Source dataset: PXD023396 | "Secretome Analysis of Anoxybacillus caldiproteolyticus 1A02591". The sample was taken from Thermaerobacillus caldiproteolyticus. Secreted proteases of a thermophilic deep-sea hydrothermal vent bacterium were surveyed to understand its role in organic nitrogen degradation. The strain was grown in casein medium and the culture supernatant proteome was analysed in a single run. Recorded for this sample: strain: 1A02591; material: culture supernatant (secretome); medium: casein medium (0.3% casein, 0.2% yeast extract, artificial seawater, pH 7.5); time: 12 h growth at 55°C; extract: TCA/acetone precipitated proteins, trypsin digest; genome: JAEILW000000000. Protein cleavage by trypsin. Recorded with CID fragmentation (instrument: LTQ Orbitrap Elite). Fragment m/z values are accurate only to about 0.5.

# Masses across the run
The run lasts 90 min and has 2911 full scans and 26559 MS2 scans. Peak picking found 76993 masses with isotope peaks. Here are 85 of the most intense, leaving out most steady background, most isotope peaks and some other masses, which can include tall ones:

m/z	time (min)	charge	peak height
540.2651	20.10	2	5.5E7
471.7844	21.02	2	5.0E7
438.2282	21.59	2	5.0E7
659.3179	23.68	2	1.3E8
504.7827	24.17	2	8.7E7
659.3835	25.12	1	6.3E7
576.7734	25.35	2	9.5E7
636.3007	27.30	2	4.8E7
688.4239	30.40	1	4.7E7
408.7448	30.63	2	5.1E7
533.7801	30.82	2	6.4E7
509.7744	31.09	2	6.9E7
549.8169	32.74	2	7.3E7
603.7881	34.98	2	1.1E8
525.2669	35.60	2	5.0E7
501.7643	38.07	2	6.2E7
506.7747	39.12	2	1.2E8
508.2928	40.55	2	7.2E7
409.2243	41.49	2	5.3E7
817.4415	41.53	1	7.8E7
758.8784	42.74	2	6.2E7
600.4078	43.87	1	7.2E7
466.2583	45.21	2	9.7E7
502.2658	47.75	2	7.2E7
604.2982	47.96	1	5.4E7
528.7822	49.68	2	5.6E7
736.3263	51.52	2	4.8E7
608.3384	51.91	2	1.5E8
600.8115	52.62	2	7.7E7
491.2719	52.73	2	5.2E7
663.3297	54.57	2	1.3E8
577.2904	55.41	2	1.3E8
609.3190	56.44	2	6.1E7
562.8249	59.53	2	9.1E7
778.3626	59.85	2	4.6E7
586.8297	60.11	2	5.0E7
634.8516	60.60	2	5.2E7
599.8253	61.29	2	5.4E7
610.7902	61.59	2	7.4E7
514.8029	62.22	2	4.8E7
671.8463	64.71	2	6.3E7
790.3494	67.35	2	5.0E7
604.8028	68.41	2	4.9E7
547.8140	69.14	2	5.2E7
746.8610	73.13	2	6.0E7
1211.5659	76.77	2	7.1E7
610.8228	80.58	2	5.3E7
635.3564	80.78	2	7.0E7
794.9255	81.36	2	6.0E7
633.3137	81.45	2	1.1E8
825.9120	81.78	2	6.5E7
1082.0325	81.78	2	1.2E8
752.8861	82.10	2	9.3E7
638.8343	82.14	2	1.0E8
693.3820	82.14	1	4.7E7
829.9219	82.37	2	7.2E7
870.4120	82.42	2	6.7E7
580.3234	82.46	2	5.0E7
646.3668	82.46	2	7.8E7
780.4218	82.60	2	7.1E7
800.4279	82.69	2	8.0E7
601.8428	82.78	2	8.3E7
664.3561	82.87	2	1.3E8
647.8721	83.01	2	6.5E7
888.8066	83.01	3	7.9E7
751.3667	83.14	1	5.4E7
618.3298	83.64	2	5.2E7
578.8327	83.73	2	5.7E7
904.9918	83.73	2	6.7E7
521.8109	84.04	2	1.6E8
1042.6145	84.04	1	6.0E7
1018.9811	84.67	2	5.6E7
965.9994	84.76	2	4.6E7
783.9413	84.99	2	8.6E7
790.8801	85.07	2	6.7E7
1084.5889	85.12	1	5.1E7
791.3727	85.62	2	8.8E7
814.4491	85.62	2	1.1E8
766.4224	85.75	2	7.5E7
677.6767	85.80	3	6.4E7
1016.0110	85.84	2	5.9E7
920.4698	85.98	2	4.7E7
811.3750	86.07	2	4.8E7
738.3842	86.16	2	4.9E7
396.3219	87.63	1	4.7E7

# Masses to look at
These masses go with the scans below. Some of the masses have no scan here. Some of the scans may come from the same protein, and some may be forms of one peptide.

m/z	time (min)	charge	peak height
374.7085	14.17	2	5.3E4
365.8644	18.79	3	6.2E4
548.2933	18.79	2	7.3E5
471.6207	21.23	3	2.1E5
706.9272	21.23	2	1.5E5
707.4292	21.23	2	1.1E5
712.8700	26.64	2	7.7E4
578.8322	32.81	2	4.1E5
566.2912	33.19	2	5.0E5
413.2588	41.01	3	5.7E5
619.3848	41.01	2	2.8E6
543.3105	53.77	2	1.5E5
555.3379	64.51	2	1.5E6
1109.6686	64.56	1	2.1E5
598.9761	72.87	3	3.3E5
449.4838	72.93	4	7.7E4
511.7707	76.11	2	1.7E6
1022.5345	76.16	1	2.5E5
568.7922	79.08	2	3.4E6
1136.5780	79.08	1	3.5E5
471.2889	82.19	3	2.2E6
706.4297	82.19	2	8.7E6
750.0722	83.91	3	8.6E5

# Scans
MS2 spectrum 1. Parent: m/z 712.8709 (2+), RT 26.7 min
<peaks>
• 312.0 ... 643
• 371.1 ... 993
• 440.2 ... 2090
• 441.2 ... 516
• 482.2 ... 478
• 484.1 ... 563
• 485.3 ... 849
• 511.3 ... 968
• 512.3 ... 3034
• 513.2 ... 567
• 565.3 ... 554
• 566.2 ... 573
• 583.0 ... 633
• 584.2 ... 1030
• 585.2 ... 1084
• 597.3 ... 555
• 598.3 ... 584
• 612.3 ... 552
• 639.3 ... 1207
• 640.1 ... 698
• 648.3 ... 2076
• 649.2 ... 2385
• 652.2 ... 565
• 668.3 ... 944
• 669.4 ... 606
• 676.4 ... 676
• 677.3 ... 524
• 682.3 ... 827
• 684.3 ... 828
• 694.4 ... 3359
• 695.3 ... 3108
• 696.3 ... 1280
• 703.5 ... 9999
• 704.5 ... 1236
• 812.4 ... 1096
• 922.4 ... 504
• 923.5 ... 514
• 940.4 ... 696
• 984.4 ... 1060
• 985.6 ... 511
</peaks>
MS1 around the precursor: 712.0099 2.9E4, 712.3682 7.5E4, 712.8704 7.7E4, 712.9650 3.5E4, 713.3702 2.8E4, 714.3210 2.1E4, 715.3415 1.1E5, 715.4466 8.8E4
Matched peaks: 440.2 is y3 +HRK, 684.3 is y5 +ED, 812.4 is y6 +Q, 940.4 is y7 +Q, 648.3 is y10++ +LEL, 371.1 is b4, 484.1 is b5 +L, 612.3 is b6 +Q, 984.4 is b9 +QED, 922.4 is y7-H2O, 639.3 is b11++ or y10-H2O++, 703.5 is precursor-H2O++, 441.2 is y3 iso1, 985.6 is b9 iso1
Interpretation: AGLELQQEDHRK via the M+1 peak (99%)
Source protein: 3-deoxy-7-phosphoheptulonate synthase/chorismate mutase (HNR31_000589, A0A7V9Z4D2, Thermaerobacillus caldiproteolyticus)

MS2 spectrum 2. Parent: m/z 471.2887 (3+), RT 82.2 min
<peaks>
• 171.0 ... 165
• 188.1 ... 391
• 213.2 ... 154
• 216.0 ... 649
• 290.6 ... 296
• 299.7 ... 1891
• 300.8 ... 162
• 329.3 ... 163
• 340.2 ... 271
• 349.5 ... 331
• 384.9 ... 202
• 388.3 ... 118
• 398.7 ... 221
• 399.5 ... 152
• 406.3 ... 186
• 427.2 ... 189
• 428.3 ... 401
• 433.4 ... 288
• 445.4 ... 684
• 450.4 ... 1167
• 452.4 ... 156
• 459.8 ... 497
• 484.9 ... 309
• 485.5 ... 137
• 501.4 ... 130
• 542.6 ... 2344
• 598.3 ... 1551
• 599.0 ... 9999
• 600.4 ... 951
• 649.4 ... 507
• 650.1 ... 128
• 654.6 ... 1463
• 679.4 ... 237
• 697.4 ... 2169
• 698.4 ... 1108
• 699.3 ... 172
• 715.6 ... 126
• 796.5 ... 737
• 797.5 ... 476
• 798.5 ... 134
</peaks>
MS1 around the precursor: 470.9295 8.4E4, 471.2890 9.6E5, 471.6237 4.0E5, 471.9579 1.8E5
Matched peaks: 598.3 is y5, 299.7 is y5++, 697.4 is y6 +V, 384.9 is y7++ +A, 428.3 is y8++ +S, 484.9 is y9++ +I, 542.6 is y10++ +D, 599.0 is y11++ +L, 649.4 is y12++ +T, 433.4 is y12+++, 216.0 is b2 +NT, 398.7 is b8-H2O++, 188.1 is a2, 698.4 is y6 iso1
Interpretation: NTLDISAVPILKK (99%)
Source protein: 3-deoxy-7-phosphoheptulonate synthase/chorismate mutase (HNR31_000589, A0A7V9Z4D2, Thermaerobacillus caldiproteolyticus)

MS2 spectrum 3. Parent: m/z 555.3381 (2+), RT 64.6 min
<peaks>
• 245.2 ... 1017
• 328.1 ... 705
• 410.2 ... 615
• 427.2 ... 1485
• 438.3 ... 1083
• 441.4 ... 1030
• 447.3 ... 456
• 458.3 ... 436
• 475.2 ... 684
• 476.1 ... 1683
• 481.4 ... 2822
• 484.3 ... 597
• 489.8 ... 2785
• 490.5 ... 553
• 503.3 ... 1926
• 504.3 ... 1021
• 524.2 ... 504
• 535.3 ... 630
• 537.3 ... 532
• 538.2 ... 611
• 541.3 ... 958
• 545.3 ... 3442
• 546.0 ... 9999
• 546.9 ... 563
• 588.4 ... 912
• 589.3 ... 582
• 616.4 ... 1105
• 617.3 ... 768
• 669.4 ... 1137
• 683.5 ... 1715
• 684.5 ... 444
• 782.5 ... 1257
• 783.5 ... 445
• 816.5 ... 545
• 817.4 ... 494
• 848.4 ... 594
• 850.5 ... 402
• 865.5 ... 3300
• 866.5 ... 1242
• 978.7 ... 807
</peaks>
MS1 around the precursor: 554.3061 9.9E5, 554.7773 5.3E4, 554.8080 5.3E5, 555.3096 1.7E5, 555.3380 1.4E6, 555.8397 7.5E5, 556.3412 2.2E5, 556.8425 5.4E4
Matched peaks: 245.2 is y2 +LL, 441.4 is y4 +PV, 683.5 is y6 +NK, 782.5 is y7 +V, 484.3 is y9++ +GQ, 328.1 is b4, 427.2 is b5 +V, 541.3 is b6 +N, 669.4 is b7 +K, 865.5 is b9 +PV, 978.7 is b10 +L, 489.8 is b10++, 410.2 is b5-NH3, 524.2 is b6-NH3, 848.4 is b9-NH3, 546.0 is precursor-H2O++, 684.5 is y6 iso1, 783.5 is y7 iso1, 866.5 is b9 iso1
Interpretation: AAGQVNKPVLL (99%)
Source protein: 3-deoxy-7-phosphoheptulonate synthase/chorismate mutase (HNR31_000589, A0A7V9Z4D2, Thermaerobacillus caldiproteolyticus)

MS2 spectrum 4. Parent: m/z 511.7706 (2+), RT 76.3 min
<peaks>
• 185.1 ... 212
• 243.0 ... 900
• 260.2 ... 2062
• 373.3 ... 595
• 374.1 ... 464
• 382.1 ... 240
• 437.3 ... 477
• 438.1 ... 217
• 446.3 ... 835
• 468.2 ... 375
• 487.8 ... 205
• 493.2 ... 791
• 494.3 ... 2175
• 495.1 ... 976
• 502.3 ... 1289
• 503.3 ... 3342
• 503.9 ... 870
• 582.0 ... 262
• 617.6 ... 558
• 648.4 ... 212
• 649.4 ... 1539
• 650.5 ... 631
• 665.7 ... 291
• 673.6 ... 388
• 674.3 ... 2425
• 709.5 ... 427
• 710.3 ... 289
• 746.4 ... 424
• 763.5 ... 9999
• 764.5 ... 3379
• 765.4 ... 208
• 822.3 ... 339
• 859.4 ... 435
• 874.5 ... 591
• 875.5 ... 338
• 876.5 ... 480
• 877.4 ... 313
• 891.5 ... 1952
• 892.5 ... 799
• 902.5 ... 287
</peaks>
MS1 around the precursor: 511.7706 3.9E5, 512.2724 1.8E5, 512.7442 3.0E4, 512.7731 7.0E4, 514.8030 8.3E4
Matched peaks: 373.3 is y3 +LLK, 502.3 is y4 +E, 649.4 is y5 +F, 763.5 is y6 +N, 891.5 is y7 +Q, 446.3 is y7++, 876.5 is b7, 874.5 is y7-NH3, 243.0 is b2-NH3, 859.4 is b7-NH3, 493.2 is a4, 260.2 is b2 or y2, 764.5 is y6 iso1, 875.5 is y7-NH3 iso1, 877.4 is b7 iso1, 892.5 is y7 iso1
Interpretation: MQNFELLK (99%)
Source protein: 3-deoxy-7-phosphoheptulonate synthase/chorismate mutase (HNR31_000589, A0A7V9Z4D2, Thermaerobacillus caldiproteolyticus)

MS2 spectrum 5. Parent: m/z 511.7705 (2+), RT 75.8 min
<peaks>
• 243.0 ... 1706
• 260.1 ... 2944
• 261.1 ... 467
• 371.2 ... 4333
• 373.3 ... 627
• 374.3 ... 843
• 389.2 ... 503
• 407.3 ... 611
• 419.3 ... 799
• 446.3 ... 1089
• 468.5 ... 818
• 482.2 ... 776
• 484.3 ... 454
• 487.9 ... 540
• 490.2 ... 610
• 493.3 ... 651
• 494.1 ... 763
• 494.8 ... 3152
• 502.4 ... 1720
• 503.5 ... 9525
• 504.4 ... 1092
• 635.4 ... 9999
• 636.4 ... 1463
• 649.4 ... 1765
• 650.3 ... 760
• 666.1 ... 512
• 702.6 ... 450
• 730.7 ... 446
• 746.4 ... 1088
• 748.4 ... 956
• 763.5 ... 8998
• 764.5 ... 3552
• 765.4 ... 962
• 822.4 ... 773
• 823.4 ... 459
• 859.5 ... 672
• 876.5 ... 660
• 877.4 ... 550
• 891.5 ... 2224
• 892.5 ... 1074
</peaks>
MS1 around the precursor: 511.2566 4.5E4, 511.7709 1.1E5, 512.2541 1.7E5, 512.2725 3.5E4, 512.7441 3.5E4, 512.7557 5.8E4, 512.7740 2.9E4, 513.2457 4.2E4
The same precursor as scan 4. The peaks in common include that scan's b7, y4, y5, y6, y7 and y7++.
Matched peaks: 502.4 is y4, 649.4 is y5 +F, 763.5 is y6 +N, 891.5 is y7 +Q, 446.3 is y7++, 374.3 is b3 +MQN, 650.3 is b5 +FE, 876.5 is b7 +LL, 484.3 is y4-H2O, 746.4 is b6-NH3, 859.5 is b7-NH3, 493.3 is a4, 260.1 is b2 or y2, 764.5 is y6 iso1, 892.5 is y7 iso1
Interpretation: MQNFELLK (99%)
Source protein: 3-deoxy-7-phosphoheptulonate synthase/chorismate mutase (HNR31_000589, A0A7V9Z4D2, Thermaerobacillus caldiproteolyticus)

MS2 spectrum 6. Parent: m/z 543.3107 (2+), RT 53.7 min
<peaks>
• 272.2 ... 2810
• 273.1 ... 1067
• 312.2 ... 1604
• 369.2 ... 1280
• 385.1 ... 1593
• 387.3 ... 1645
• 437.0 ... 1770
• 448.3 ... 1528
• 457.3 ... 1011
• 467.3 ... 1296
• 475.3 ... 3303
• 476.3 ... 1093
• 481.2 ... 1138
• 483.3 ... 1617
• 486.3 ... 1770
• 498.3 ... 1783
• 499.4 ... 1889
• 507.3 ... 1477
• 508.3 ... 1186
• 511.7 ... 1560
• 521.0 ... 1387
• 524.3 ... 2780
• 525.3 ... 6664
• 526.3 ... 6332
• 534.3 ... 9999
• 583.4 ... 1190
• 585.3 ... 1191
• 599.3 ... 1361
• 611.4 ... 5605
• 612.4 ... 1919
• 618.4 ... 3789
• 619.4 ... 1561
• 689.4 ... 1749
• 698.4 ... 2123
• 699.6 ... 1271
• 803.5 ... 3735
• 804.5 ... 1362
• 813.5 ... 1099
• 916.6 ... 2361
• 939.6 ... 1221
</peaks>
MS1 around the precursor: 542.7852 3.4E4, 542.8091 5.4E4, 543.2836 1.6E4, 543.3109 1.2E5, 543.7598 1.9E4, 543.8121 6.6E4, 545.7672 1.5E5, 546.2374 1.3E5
Matched peaks: 475.3 is y4, 272.2 is b2 +RD, 385.1 is b3 +L, 498.3 is b4 +L, 611.4 is b5 +L, 939.6 is b8 +PC(+57.02)A, 481.2 is b4-NH3, 583.4 is a5, 534.3 is precursor-H2O++, 476.3 is y4 iso1, 612.4 is b5 iso1
Interpretation: RDLLLPC(+57.02)AK (99%)
Source protein: 3-deoxy-7-phosphoheptulonate synthase/chorismate mutase (HNR31_000589, A0A7V9Z4D2, Thermaerobacillus caldiproteolyticus)

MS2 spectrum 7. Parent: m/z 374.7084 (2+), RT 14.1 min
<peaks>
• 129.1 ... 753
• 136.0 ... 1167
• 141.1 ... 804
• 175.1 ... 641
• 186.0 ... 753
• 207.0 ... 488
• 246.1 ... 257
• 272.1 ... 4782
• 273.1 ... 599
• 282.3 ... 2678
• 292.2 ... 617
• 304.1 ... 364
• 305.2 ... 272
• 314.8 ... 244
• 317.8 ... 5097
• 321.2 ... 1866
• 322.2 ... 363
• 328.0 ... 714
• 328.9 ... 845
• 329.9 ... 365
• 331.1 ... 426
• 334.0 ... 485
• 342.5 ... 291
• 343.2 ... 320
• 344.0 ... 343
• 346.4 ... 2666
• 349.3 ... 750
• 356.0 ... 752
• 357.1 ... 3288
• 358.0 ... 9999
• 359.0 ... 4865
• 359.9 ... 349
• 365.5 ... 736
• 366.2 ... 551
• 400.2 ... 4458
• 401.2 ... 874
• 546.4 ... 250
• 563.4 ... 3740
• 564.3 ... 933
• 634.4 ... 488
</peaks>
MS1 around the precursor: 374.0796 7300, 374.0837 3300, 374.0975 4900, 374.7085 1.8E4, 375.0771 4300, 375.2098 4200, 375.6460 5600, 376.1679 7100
Matched peaks: 175.1 is y1 +R, 272.1 is y2 +P, 400.2 is y3 +K, 563.4 is y4 +Y, 282.3 is y4++, 634.4 is y5 +A, 317.8 is y5++, 346.4 is y6++ +G, 186.0 is b3 +GGA, 331.1 is b4-H2O, 321.2 is a4, 136.0 is imm(Y), 401.2 is y3 iso1, 564.3 is y4 iso1
Interpretation: GGAYKPR (99%)
Source protein: 3-deoxy-7-phosphoheptulonate synthase/chorismate mutase (HNR31_000589, A0A7V9Z4D2, Thermaerobacillus caldiproteolyticus)

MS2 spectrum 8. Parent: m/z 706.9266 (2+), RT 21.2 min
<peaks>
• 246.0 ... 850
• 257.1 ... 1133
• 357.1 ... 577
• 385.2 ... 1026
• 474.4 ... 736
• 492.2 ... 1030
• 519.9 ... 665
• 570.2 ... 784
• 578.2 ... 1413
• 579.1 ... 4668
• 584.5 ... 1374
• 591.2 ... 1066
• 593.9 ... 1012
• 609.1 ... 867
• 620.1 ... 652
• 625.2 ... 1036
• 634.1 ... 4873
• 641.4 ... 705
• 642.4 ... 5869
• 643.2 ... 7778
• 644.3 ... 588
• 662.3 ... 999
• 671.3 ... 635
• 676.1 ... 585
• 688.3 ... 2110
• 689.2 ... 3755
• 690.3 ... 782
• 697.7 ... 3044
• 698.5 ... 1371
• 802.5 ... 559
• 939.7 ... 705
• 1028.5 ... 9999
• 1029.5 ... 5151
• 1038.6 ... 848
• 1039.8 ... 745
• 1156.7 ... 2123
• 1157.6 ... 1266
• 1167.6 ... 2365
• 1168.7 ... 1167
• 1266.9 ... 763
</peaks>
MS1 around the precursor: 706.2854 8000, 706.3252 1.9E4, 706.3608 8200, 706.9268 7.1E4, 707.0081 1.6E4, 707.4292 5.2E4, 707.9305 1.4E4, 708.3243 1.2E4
Matched peaks: 246.0 is y2 +VK, 474.4 is y4 +VE, 688.3 is y6 +TI, 802.5 is y7 +N, 1028.5 is y9 +PE, 1156.7 is y10 +K, 579.1 is y10++, 643.2 is y11++ +K, 257.1 is b2 +KK, 385.2 is b3 +K, 939.7 is b8, 1038.6 is b9 +V, 519.9 is b9++, 1167.6 is b10 +E, 584.5 is b10++, 671.3 is y6-NH3, 634.1 is b11++ or y11-H2O++, 697.7 is precursor-H2O++, 1029.5 is y9 iso1, 1157.6 is y10 iso1, 1168.7 is b10 iso1
Interpretation: KKKPENTIVEVK (99%)
Source protein: 3-deoxy-7-phosphoheptulonate synthase/chorismate mutase (HNR31_000589, A0A7V9Z4D2, Thermaerobacillus caldiproteolyticus)

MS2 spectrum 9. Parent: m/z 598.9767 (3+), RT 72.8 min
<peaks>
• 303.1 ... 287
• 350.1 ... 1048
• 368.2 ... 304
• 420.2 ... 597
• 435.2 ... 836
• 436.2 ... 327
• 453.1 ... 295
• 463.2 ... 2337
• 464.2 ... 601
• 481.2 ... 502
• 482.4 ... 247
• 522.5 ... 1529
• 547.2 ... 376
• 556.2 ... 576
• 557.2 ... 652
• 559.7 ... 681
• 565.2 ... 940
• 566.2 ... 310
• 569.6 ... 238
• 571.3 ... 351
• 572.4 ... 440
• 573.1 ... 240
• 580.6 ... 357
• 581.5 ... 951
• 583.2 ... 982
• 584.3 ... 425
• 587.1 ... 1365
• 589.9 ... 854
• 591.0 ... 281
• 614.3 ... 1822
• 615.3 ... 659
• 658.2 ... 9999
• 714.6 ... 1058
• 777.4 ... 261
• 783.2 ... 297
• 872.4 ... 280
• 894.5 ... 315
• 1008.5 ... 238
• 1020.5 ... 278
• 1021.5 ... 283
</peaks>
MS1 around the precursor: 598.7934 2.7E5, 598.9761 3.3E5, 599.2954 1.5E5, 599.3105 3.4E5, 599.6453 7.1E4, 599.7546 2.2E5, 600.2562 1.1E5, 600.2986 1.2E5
Matched peaks: 420.2 is y4, 557.2 is y5 +H, 872.4 is y8 +DVT, 559.7 is y10++ +FV, 714.6 is y13++ +LPV, 522.5 is y14+++ +H, 368.2 is b3 +ETH, 481.2 is b4 +L, 350.1 is b3-H2O, 463.2 is b4-H2O, 1020.5 is b9-H2O, 658.2 is y6 or y12++, 464.2 is b4-H2O iso1
Interpretation: ETHLPVFVDVTHSTGR (99%)
Source protein: 3-deoxy-7-phosphoheptulonate synthase/chorismate mutase (HNR31_000589, A0A7V9Z4D2, Thermaerobacillus caldiproteolyticus)

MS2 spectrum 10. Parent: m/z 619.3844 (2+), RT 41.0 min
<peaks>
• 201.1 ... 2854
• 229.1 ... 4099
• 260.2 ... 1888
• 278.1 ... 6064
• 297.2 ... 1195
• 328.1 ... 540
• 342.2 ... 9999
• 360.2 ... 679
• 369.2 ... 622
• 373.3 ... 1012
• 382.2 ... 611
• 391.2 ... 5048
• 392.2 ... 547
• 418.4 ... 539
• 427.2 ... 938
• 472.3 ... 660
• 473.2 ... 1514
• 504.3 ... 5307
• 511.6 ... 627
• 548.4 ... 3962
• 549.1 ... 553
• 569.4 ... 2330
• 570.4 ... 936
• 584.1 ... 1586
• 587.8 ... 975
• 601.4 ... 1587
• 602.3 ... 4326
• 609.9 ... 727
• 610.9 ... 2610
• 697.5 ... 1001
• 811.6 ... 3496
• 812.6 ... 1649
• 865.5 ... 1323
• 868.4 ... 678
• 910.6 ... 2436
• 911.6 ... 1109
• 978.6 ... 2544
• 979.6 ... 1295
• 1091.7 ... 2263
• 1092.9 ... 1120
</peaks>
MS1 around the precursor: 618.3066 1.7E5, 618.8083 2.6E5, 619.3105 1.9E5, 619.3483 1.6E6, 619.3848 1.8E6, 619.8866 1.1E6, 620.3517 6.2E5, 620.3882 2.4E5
Relative to scan 3, the neutral mass is about 128.09 Da heavier. Recurring here: that scan's b4, b5, b9 and b10. Shifted by that mass, divided by the ion's charge: scan 3's y2 to 373.3 (y3 here), y4 to 569.4 (y5 here), y6 to 811.6 (y7 here), y7 to 910.6 (y8 here), y9++ to 548.4 (y10++ here).
Matched peaks: 260.2 is y2 +LK, 373.3 is y3 +L, 472.3 is y4 +V, 569.4 is y5 +P, 697.5 is y6 +K, 811.6 is y7 +N, 910.6 is y8 +V, 548.4 is y10++ +GQ, 584.1 is y11++ +A, 328.1 is b4, 427.2 is b5 +V, 865.5 is b9, 978.6 is b10 +L, 1091.7 is b11 +L, 570.4 is y5 iso1, 812.6 is y7 iso1, 911.6 is y8 iso1, 979.6 is b10 iso1, 1092.9 is b11 iso1
Interpretation: AAGQVNKPVLLK (99%)
Source protein: 3-deoxy-7-phosphoheptulonate synthase/chorismate mutase (HNR31_000589, A0A7V9Z4D2, Thermaerobacillus caldiproteolyticus)

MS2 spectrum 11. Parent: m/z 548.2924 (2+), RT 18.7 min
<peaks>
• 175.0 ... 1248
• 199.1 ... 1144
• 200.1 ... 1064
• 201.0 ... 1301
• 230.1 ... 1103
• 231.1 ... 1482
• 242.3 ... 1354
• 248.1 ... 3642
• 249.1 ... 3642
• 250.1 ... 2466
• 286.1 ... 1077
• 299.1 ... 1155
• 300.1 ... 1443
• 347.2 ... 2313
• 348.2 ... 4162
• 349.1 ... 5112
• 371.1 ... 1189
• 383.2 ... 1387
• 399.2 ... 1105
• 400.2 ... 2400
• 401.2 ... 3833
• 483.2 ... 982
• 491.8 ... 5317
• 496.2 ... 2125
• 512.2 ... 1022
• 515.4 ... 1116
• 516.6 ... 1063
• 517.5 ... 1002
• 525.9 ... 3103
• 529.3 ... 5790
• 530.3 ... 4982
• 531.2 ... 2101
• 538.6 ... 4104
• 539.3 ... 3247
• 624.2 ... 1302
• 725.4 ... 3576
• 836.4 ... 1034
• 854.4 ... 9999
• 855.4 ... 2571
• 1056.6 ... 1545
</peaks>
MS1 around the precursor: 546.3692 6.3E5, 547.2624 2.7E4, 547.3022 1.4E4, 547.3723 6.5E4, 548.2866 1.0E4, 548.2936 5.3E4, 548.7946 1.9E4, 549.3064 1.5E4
Matched peaks: 175.0 is y1 +R, 496.2 is y4 +GTY, 249.1 is y4++, 624.2 is y5 +Q, 725.4 is y6 +T, 854.4 is y7 +E, 491.8 is y8++ +K, 242.3 is b2 +IK, 371.1 is b3 +E, 836.4 is y7-H2O, 539.3 is precursor-H2O++, 855.4 is y7 iso1
Interpretation: IKETQGTYR (98%)
Source protein: 3-deoxy-7-phosphoheptulonate synthase/chorismate mutase (HNR31_000589, A0A7V9Z4D2, Thermaerobacillus caldiproteolyticus)

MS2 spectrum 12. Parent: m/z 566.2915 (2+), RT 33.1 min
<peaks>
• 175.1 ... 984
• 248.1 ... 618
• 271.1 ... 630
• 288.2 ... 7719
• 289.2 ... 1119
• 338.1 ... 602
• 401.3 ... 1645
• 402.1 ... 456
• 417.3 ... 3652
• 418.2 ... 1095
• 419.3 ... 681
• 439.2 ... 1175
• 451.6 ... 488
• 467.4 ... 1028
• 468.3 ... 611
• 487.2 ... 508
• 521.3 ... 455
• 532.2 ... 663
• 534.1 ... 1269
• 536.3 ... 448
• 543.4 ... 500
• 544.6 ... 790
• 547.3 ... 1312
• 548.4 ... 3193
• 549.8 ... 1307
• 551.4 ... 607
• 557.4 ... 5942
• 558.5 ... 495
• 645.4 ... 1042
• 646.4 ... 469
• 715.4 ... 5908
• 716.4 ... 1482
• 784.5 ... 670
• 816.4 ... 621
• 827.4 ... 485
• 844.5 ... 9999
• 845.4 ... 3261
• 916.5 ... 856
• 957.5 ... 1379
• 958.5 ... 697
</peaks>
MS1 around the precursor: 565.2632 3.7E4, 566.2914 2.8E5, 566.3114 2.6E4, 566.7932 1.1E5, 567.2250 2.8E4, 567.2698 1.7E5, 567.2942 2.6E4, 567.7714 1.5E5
Matched peaks: 175.1 is y1 +R, 288.2 is y2 +L, 417.3 is y3 +E, 532.2 is y4 +D, 645.4 is y5 +L, 401.3 is y6++ +R, 487.2 is b4, 715.4 is b6 +LD, 844.5 is b7 +E, 957.5 is b8 +L, 271.1 is y2-NH3, 784.5 is y6-NH3, 827.4 is b7-NH3, 816.4 is a7, 557.4 is precursor-H2O++, 418.2 is y3 iso1, 646.4 is y5 iso1, 716.4 is b6 iso1, 845.4 is b7 iso1, 958.5 is b8 iso1
Interpretation: SNERLDELR (99%)
Source protein: 3-deoxy-7-phosphoheptulonate synthase/chorismate mutase (HNR31_000589, A0A7V9Z4D2, Thermaerobacillus caldiproteolyticus)

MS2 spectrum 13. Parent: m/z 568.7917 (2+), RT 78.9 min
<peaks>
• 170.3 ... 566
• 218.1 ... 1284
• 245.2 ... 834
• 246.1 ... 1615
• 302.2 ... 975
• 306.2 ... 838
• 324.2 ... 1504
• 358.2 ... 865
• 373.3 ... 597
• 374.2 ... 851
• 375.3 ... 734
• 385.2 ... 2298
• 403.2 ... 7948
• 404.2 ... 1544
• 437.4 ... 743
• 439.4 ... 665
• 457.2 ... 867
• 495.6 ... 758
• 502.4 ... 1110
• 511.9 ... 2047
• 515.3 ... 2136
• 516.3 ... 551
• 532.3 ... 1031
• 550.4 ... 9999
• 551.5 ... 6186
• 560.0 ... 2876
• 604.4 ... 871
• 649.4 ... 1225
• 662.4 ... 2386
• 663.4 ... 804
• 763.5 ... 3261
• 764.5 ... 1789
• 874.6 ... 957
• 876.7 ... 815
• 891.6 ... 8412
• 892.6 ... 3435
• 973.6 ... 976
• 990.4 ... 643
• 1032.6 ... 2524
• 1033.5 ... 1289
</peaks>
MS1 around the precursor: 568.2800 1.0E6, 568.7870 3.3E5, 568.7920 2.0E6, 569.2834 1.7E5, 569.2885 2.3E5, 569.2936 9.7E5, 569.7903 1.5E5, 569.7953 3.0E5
Against scan 4, this peptide measures about 114.04 Da heavier. Recurring here: scan 4's y3, y4, y5, y6 and y7. Shifted by that mass: that scan's b7 to 990.4 (b8 here).
Matched peaks: 373.3 is y3 +LLK, 502.4 is y4 +E, 649.4 is y5 +F, 763.5 is y6 +N, 891.6 is y7 +Q, 511.9 is y8++ +M, 246.1 is b2 +NM, 374.2 is b3 +Q, 990.4 is b8, 874.6 is y7-NH3, 437.4 is y7-H2O++, 973.6 is b8-NH3, 218.1 is a2, 560.0 is precursor-H2O++, 764.5 is y6 iso1, 892.6 is y7 iso1
Interpretation: NMQNFELLK (99%)
Source protein: 3-deoxy-7-phosphoheptulonate synthase/chorismate mutase (HNR31_000589, A0A7V9Z4D2, Thermaerobacillus caldiproteolyticus)

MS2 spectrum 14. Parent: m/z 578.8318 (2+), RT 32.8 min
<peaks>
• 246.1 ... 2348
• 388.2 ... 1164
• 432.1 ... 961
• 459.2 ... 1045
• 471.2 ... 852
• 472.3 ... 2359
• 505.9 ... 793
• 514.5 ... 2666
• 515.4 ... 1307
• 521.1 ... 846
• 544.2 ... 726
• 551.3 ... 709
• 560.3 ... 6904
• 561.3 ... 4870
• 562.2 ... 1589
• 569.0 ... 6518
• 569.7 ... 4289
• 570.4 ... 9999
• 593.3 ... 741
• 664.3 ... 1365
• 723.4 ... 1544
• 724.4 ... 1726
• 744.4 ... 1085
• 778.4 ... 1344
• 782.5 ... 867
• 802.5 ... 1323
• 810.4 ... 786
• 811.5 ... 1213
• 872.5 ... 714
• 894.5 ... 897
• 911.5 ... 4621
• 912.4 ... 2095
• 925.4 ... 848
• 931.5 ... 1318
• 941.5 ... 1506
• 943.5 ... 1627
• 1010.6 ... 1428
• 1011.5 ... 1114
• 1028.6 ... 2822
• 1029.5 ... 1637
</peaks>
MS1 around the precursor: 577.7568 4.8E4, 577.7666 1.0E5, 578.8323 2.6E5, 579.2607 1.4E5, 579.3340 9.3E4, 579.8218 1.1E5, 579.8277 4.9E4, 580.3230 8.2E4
Relative to scan 8, this peptide measures about 256.19 Da lighter. Recurring here: that scan's y2, y7 and y9. Moved by the same mass: scan 8's b9 to 782.5 (b7 here), b10 to 911.5 (b8 here).
Matched peaks: 246.1 is y2 +VK, 802.5 is y7, 931.5 is y8 +E, 1028.6 is y9 +P, 782.5 is b7, 911.5 is b8 +E, 1010.6 is b9 +V, 894.5 is b8-NH3, 569.7 is precursor-H2O++, 912.4 is b8 iso1, 1029.5 is y9 iso1
Interpretation: KPENTIVEVK (99%)
Source protein: 3-deoxy-7-phosphoheptulonate synthase/chorismate mutase (HNR31_000589, A0A7V9Z4D2, Thermaerobacillus caldiproteolyticus)

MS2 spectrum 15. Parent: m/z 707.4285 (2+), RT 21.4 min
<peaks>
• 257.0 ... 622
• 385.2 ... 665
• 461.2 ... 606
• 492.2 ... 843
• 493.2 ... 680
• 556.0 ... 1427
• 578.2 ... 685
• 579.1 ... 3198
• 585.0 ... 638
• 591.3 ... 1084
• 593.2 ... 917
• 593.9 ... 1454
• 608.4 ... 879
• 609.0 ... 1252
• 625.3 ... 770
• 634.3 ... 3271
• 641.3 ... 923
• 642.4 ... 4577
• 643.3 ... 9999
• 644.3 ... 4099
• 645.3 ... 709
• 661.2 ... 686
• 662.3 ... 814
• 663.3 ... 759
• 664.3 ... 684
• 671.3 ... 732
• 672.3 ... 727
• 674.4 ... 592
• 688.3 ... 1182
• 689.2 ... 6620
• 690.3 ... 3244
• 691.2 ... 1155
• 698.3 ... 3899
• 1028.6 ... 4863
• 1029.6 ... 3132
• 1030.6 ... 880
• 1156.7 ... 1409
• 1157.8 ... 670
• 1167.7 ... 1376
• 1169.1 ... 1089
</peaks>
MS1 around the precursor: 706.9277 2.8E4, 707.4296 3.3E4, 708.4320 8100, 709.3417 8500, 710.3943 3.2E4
Matched peaks: 688.3 is y6, 1028.6 is y9 +PEN, 1156.7 is y10 +K, 579.1 is y10++, 643.3 is y11++ +K, 257.0 is b2 +KK, 385.2 is b3 +K, 1167.7 is b10, 671.3 is y6-NH3, 593.2 is b5-H2O, 698.3 is precursor-H2O++, 1029.6 is y9 iso1, 1157.8 is y10 iso1
Interpretation: KKKPENTIVEVK via the M+1 peak (99%)
Source protein: 3-deoxy-7-phosphoheptulonate synthase/chorismate mutase (HNR31_000589, A0A7V9Z4D2, Thermaerobacillus caldiproteolyticus)

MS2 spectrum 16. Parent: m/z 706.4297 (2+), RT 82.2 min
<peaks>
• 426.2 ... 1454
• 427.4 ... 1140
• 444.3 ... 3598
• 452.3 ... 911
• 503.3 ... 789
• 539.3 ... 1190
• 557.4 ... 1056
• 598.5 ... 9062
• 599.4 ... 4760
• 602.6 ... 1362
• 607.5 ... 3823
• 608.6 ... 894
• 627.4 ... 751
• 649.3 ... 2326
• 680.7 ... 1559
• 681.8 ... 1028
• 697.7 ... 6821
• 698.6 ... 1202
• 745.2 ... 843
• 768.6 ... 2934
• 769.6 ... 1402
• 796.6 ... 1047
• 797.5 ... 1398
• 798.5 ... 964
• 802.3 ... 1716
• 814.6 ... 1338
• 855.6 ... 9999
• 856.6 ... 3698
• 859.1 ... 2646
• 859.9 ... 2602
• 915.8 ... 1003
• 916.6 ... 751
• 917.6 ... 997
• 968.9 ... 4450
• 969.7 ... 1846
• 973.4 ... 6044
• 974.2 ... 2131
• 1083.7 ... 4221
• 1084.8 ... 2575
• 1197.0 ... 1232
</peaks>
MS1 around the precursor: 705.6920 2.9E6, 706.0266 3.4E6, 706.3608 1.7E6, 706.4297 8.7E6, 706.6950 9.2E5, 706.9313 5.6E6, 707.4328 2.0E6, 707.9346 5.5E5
Matched peaks: 598.5 is y5, 768.6 is y7 +AV, 855.6 is y8 +S, 968.9 is y9 +I, 1083.7 is y10 +D, 1197.0 is y11 +L, 444.3 is b4, 557.4 is b5 +I, 814.6 is b8 +SAV, 426.2 is b4-H2O, 627.4 is b6-NH3, 797.5 is b8-NH3, 599.4 is y5 iso1, 769.6 is y7 iso1, 856.6 is y8 iso1, 969.7 is y9 iso1, 1084.8 is y10 iso1
Interpretation: NTLDISAVPILKK (99%)
Source protein: 3-deoxy-7-phosphoheptulonate synthase/chorismate mutase (HNR31_000589, A0A7V9Z4D2, Thermaerobacillus caldiproteolyticus)

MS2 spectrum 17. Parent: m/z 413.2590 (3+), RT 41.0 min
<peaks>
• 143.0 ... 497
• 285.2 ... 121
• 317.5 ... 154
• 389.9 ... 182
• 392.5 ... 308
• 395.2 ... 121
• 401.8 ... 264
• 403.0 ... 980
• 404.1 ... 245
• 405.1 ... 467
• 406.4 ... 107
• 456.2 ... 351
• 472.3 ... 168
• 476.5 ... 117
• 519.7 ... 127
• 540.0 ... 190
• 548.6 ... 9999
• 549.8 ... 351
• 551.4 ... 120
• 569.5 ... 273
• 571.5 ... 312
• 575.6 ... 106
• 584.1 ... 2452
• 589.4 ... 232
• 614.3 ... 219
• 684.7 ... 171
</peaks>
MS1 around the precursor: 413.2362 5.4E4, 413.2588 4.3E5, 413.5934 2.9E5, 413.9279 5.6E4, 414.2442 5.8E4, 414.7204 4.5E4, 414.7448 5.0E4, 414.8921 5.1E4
The same neutral mass as scan 10, in a different charge state and at about the same time. The peaks in common include scan 10's y5, y10++ and y11++.
Matched peaks: 569.5 is y5, 548.6 is y10++, 584.1 is y11++ +A, 143.0 is b2 +AA
Interpretation: AAGQVNKPVLLK (99%)
Source protein: 3-deoxy-7-phosphoheptulonate synthase/chorismate mutase (HNR31_000589, A0A7V9Z4D2, Thermaerobacillus caldiproteolyticus)

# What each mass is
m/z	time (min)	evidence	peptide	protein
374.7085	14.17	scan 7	GGAYKPR	3-deoxy-7-phosphoheptulonate synthase/chorismate mutase (A0A7V9Z4D2)
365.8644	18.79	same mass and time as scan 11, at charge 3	IKETQGTYR	3-deoxy-7-phosphoheptulonate synthase/chorismate mutase (A0A7V9Z4D2)
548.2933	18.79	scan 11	IKETQGTYR	3-deoxy-7-phosphoheptulonate synthase/chorismate mutase (A0A7V9Z4D2)
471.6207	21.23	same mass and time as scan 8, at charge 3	KKKPENTIVEVK	3-deoxy-7-phosphoheptulonate synthase/chorismate mutase (A0A7V9Z4D2)
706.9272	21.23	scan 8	KKKPENTIVEVK	3-deoxy-7-phosphoheptulonate synthase/chorismate mutase (A0A7V9Z4D2)
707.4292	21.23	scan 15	KKKPENTIVEVK via the M+1 peak	3-deoxy-7-phosphoheptulonate synthase/chorismate mutase (A0A7V9Z4D2)
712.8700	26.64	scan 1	AGLELQQEDHRK via the M+1 peak	3-deoxy-7-phosphoheptulonate synthase/chorismate mutase (A0A7V9Z4D2)
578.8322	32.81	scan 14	KPENTIVEVK	3-deoxy-7-phosphoheptulonate synthase/chorismate mutase (A0A7V9Z4D2)
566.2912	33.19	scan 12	SNERLDELR	3-deoxy-7-phosphoheptulonate synthase/chorismate mutase (A0A7V9Z4D2)
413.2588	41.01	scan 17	AAGQVNKPVLLK	3-deoxy-7-phosphoheptulonate synthase/chorismate mutase (A0A7V9Z4D2)
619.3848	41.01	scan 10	AAGQVNKPVLLK	3-deoxy-7-phosphoheptulonate synthase/chorismate mutase (A0A7V9Z4D2)
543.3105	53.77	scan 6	RDLLLPC(+57.02)AK	3-deoxy-7-phosphoheptulonate synthase/chorismate mutase (A0A7V9Z4D2)
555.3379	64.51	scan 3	AAGQVNKPVLL	3-deoxy-7-phosphoheptulonate synthase/chorismate mutase (A0A7V9Z4D2)
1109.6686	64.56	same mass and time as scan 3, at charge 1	AAGQVNKPVLL	3-deoxy-7-phosphoheptulonate synthase/chorismate mutase (A0A7V9Z4D2)
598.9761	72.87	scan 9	ETHLPVFVDVTHSTGR	3-deoxy-7-phosphoheptulonate synthase/chorismate mutase (A0A7V9Z4D2)
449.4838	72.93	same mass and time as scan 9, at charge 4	ETHLPVFVDVTHSTGR	3-deoxy-7-phosphoheptulonate synthase/chorismate mutase (A0A7V9Z4D2)
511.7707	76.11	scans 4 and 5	MQNFELLK	3-deoxy-7-phosphoheptulonate synthase/chorismate mutase (A0A7V9Z4D2)
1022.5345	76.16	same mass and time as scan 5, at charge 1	MQNFELLK	3-deoxy-7-phosphoheptulonate synthase/chorismate mutase (A0A7V9Z4D2)
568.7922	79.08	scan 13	NMQNFELLK	3-deoxy-7-phosphoheptulonate synthase/chorismate mutase (A0A7V9Z4D2)
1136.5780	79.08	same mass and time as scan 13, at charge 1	NMQNFELLK	3-deoxy-7-phosphoheptulonate synthase/chorismate mutase (A0A7V9Z4D2)
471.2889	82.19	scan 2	NTLDISAVPILKK	3-deoxy-7-phosphoheptulonate synthase/chorismate mutase (A0A7V9Z4D2)
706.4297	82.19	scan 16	NTLDISAVPILKK	3-deoxy-7-phosphoheptulonate synthase/chorismate mutase (A0A7V9Z4D2)
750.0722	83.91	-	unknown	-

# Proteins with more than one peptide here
- Scans 1, 2, 3, 4, 5, 6, 7, 8, 9, 10, 11, 12, 13, 14, 15, 16 and 17: 13 peptides of 3-deoxy-7-phosphoheptulonate synthase/chorismate mutase (HNR31_000589, A0A7V9Z4D2, Thermaerobacillus caldiproteolyticus). These scans cover residues 2-10, 37-45, 81-92, 99-110, 151-157, 211-231 and 272-309 of its 360 residues.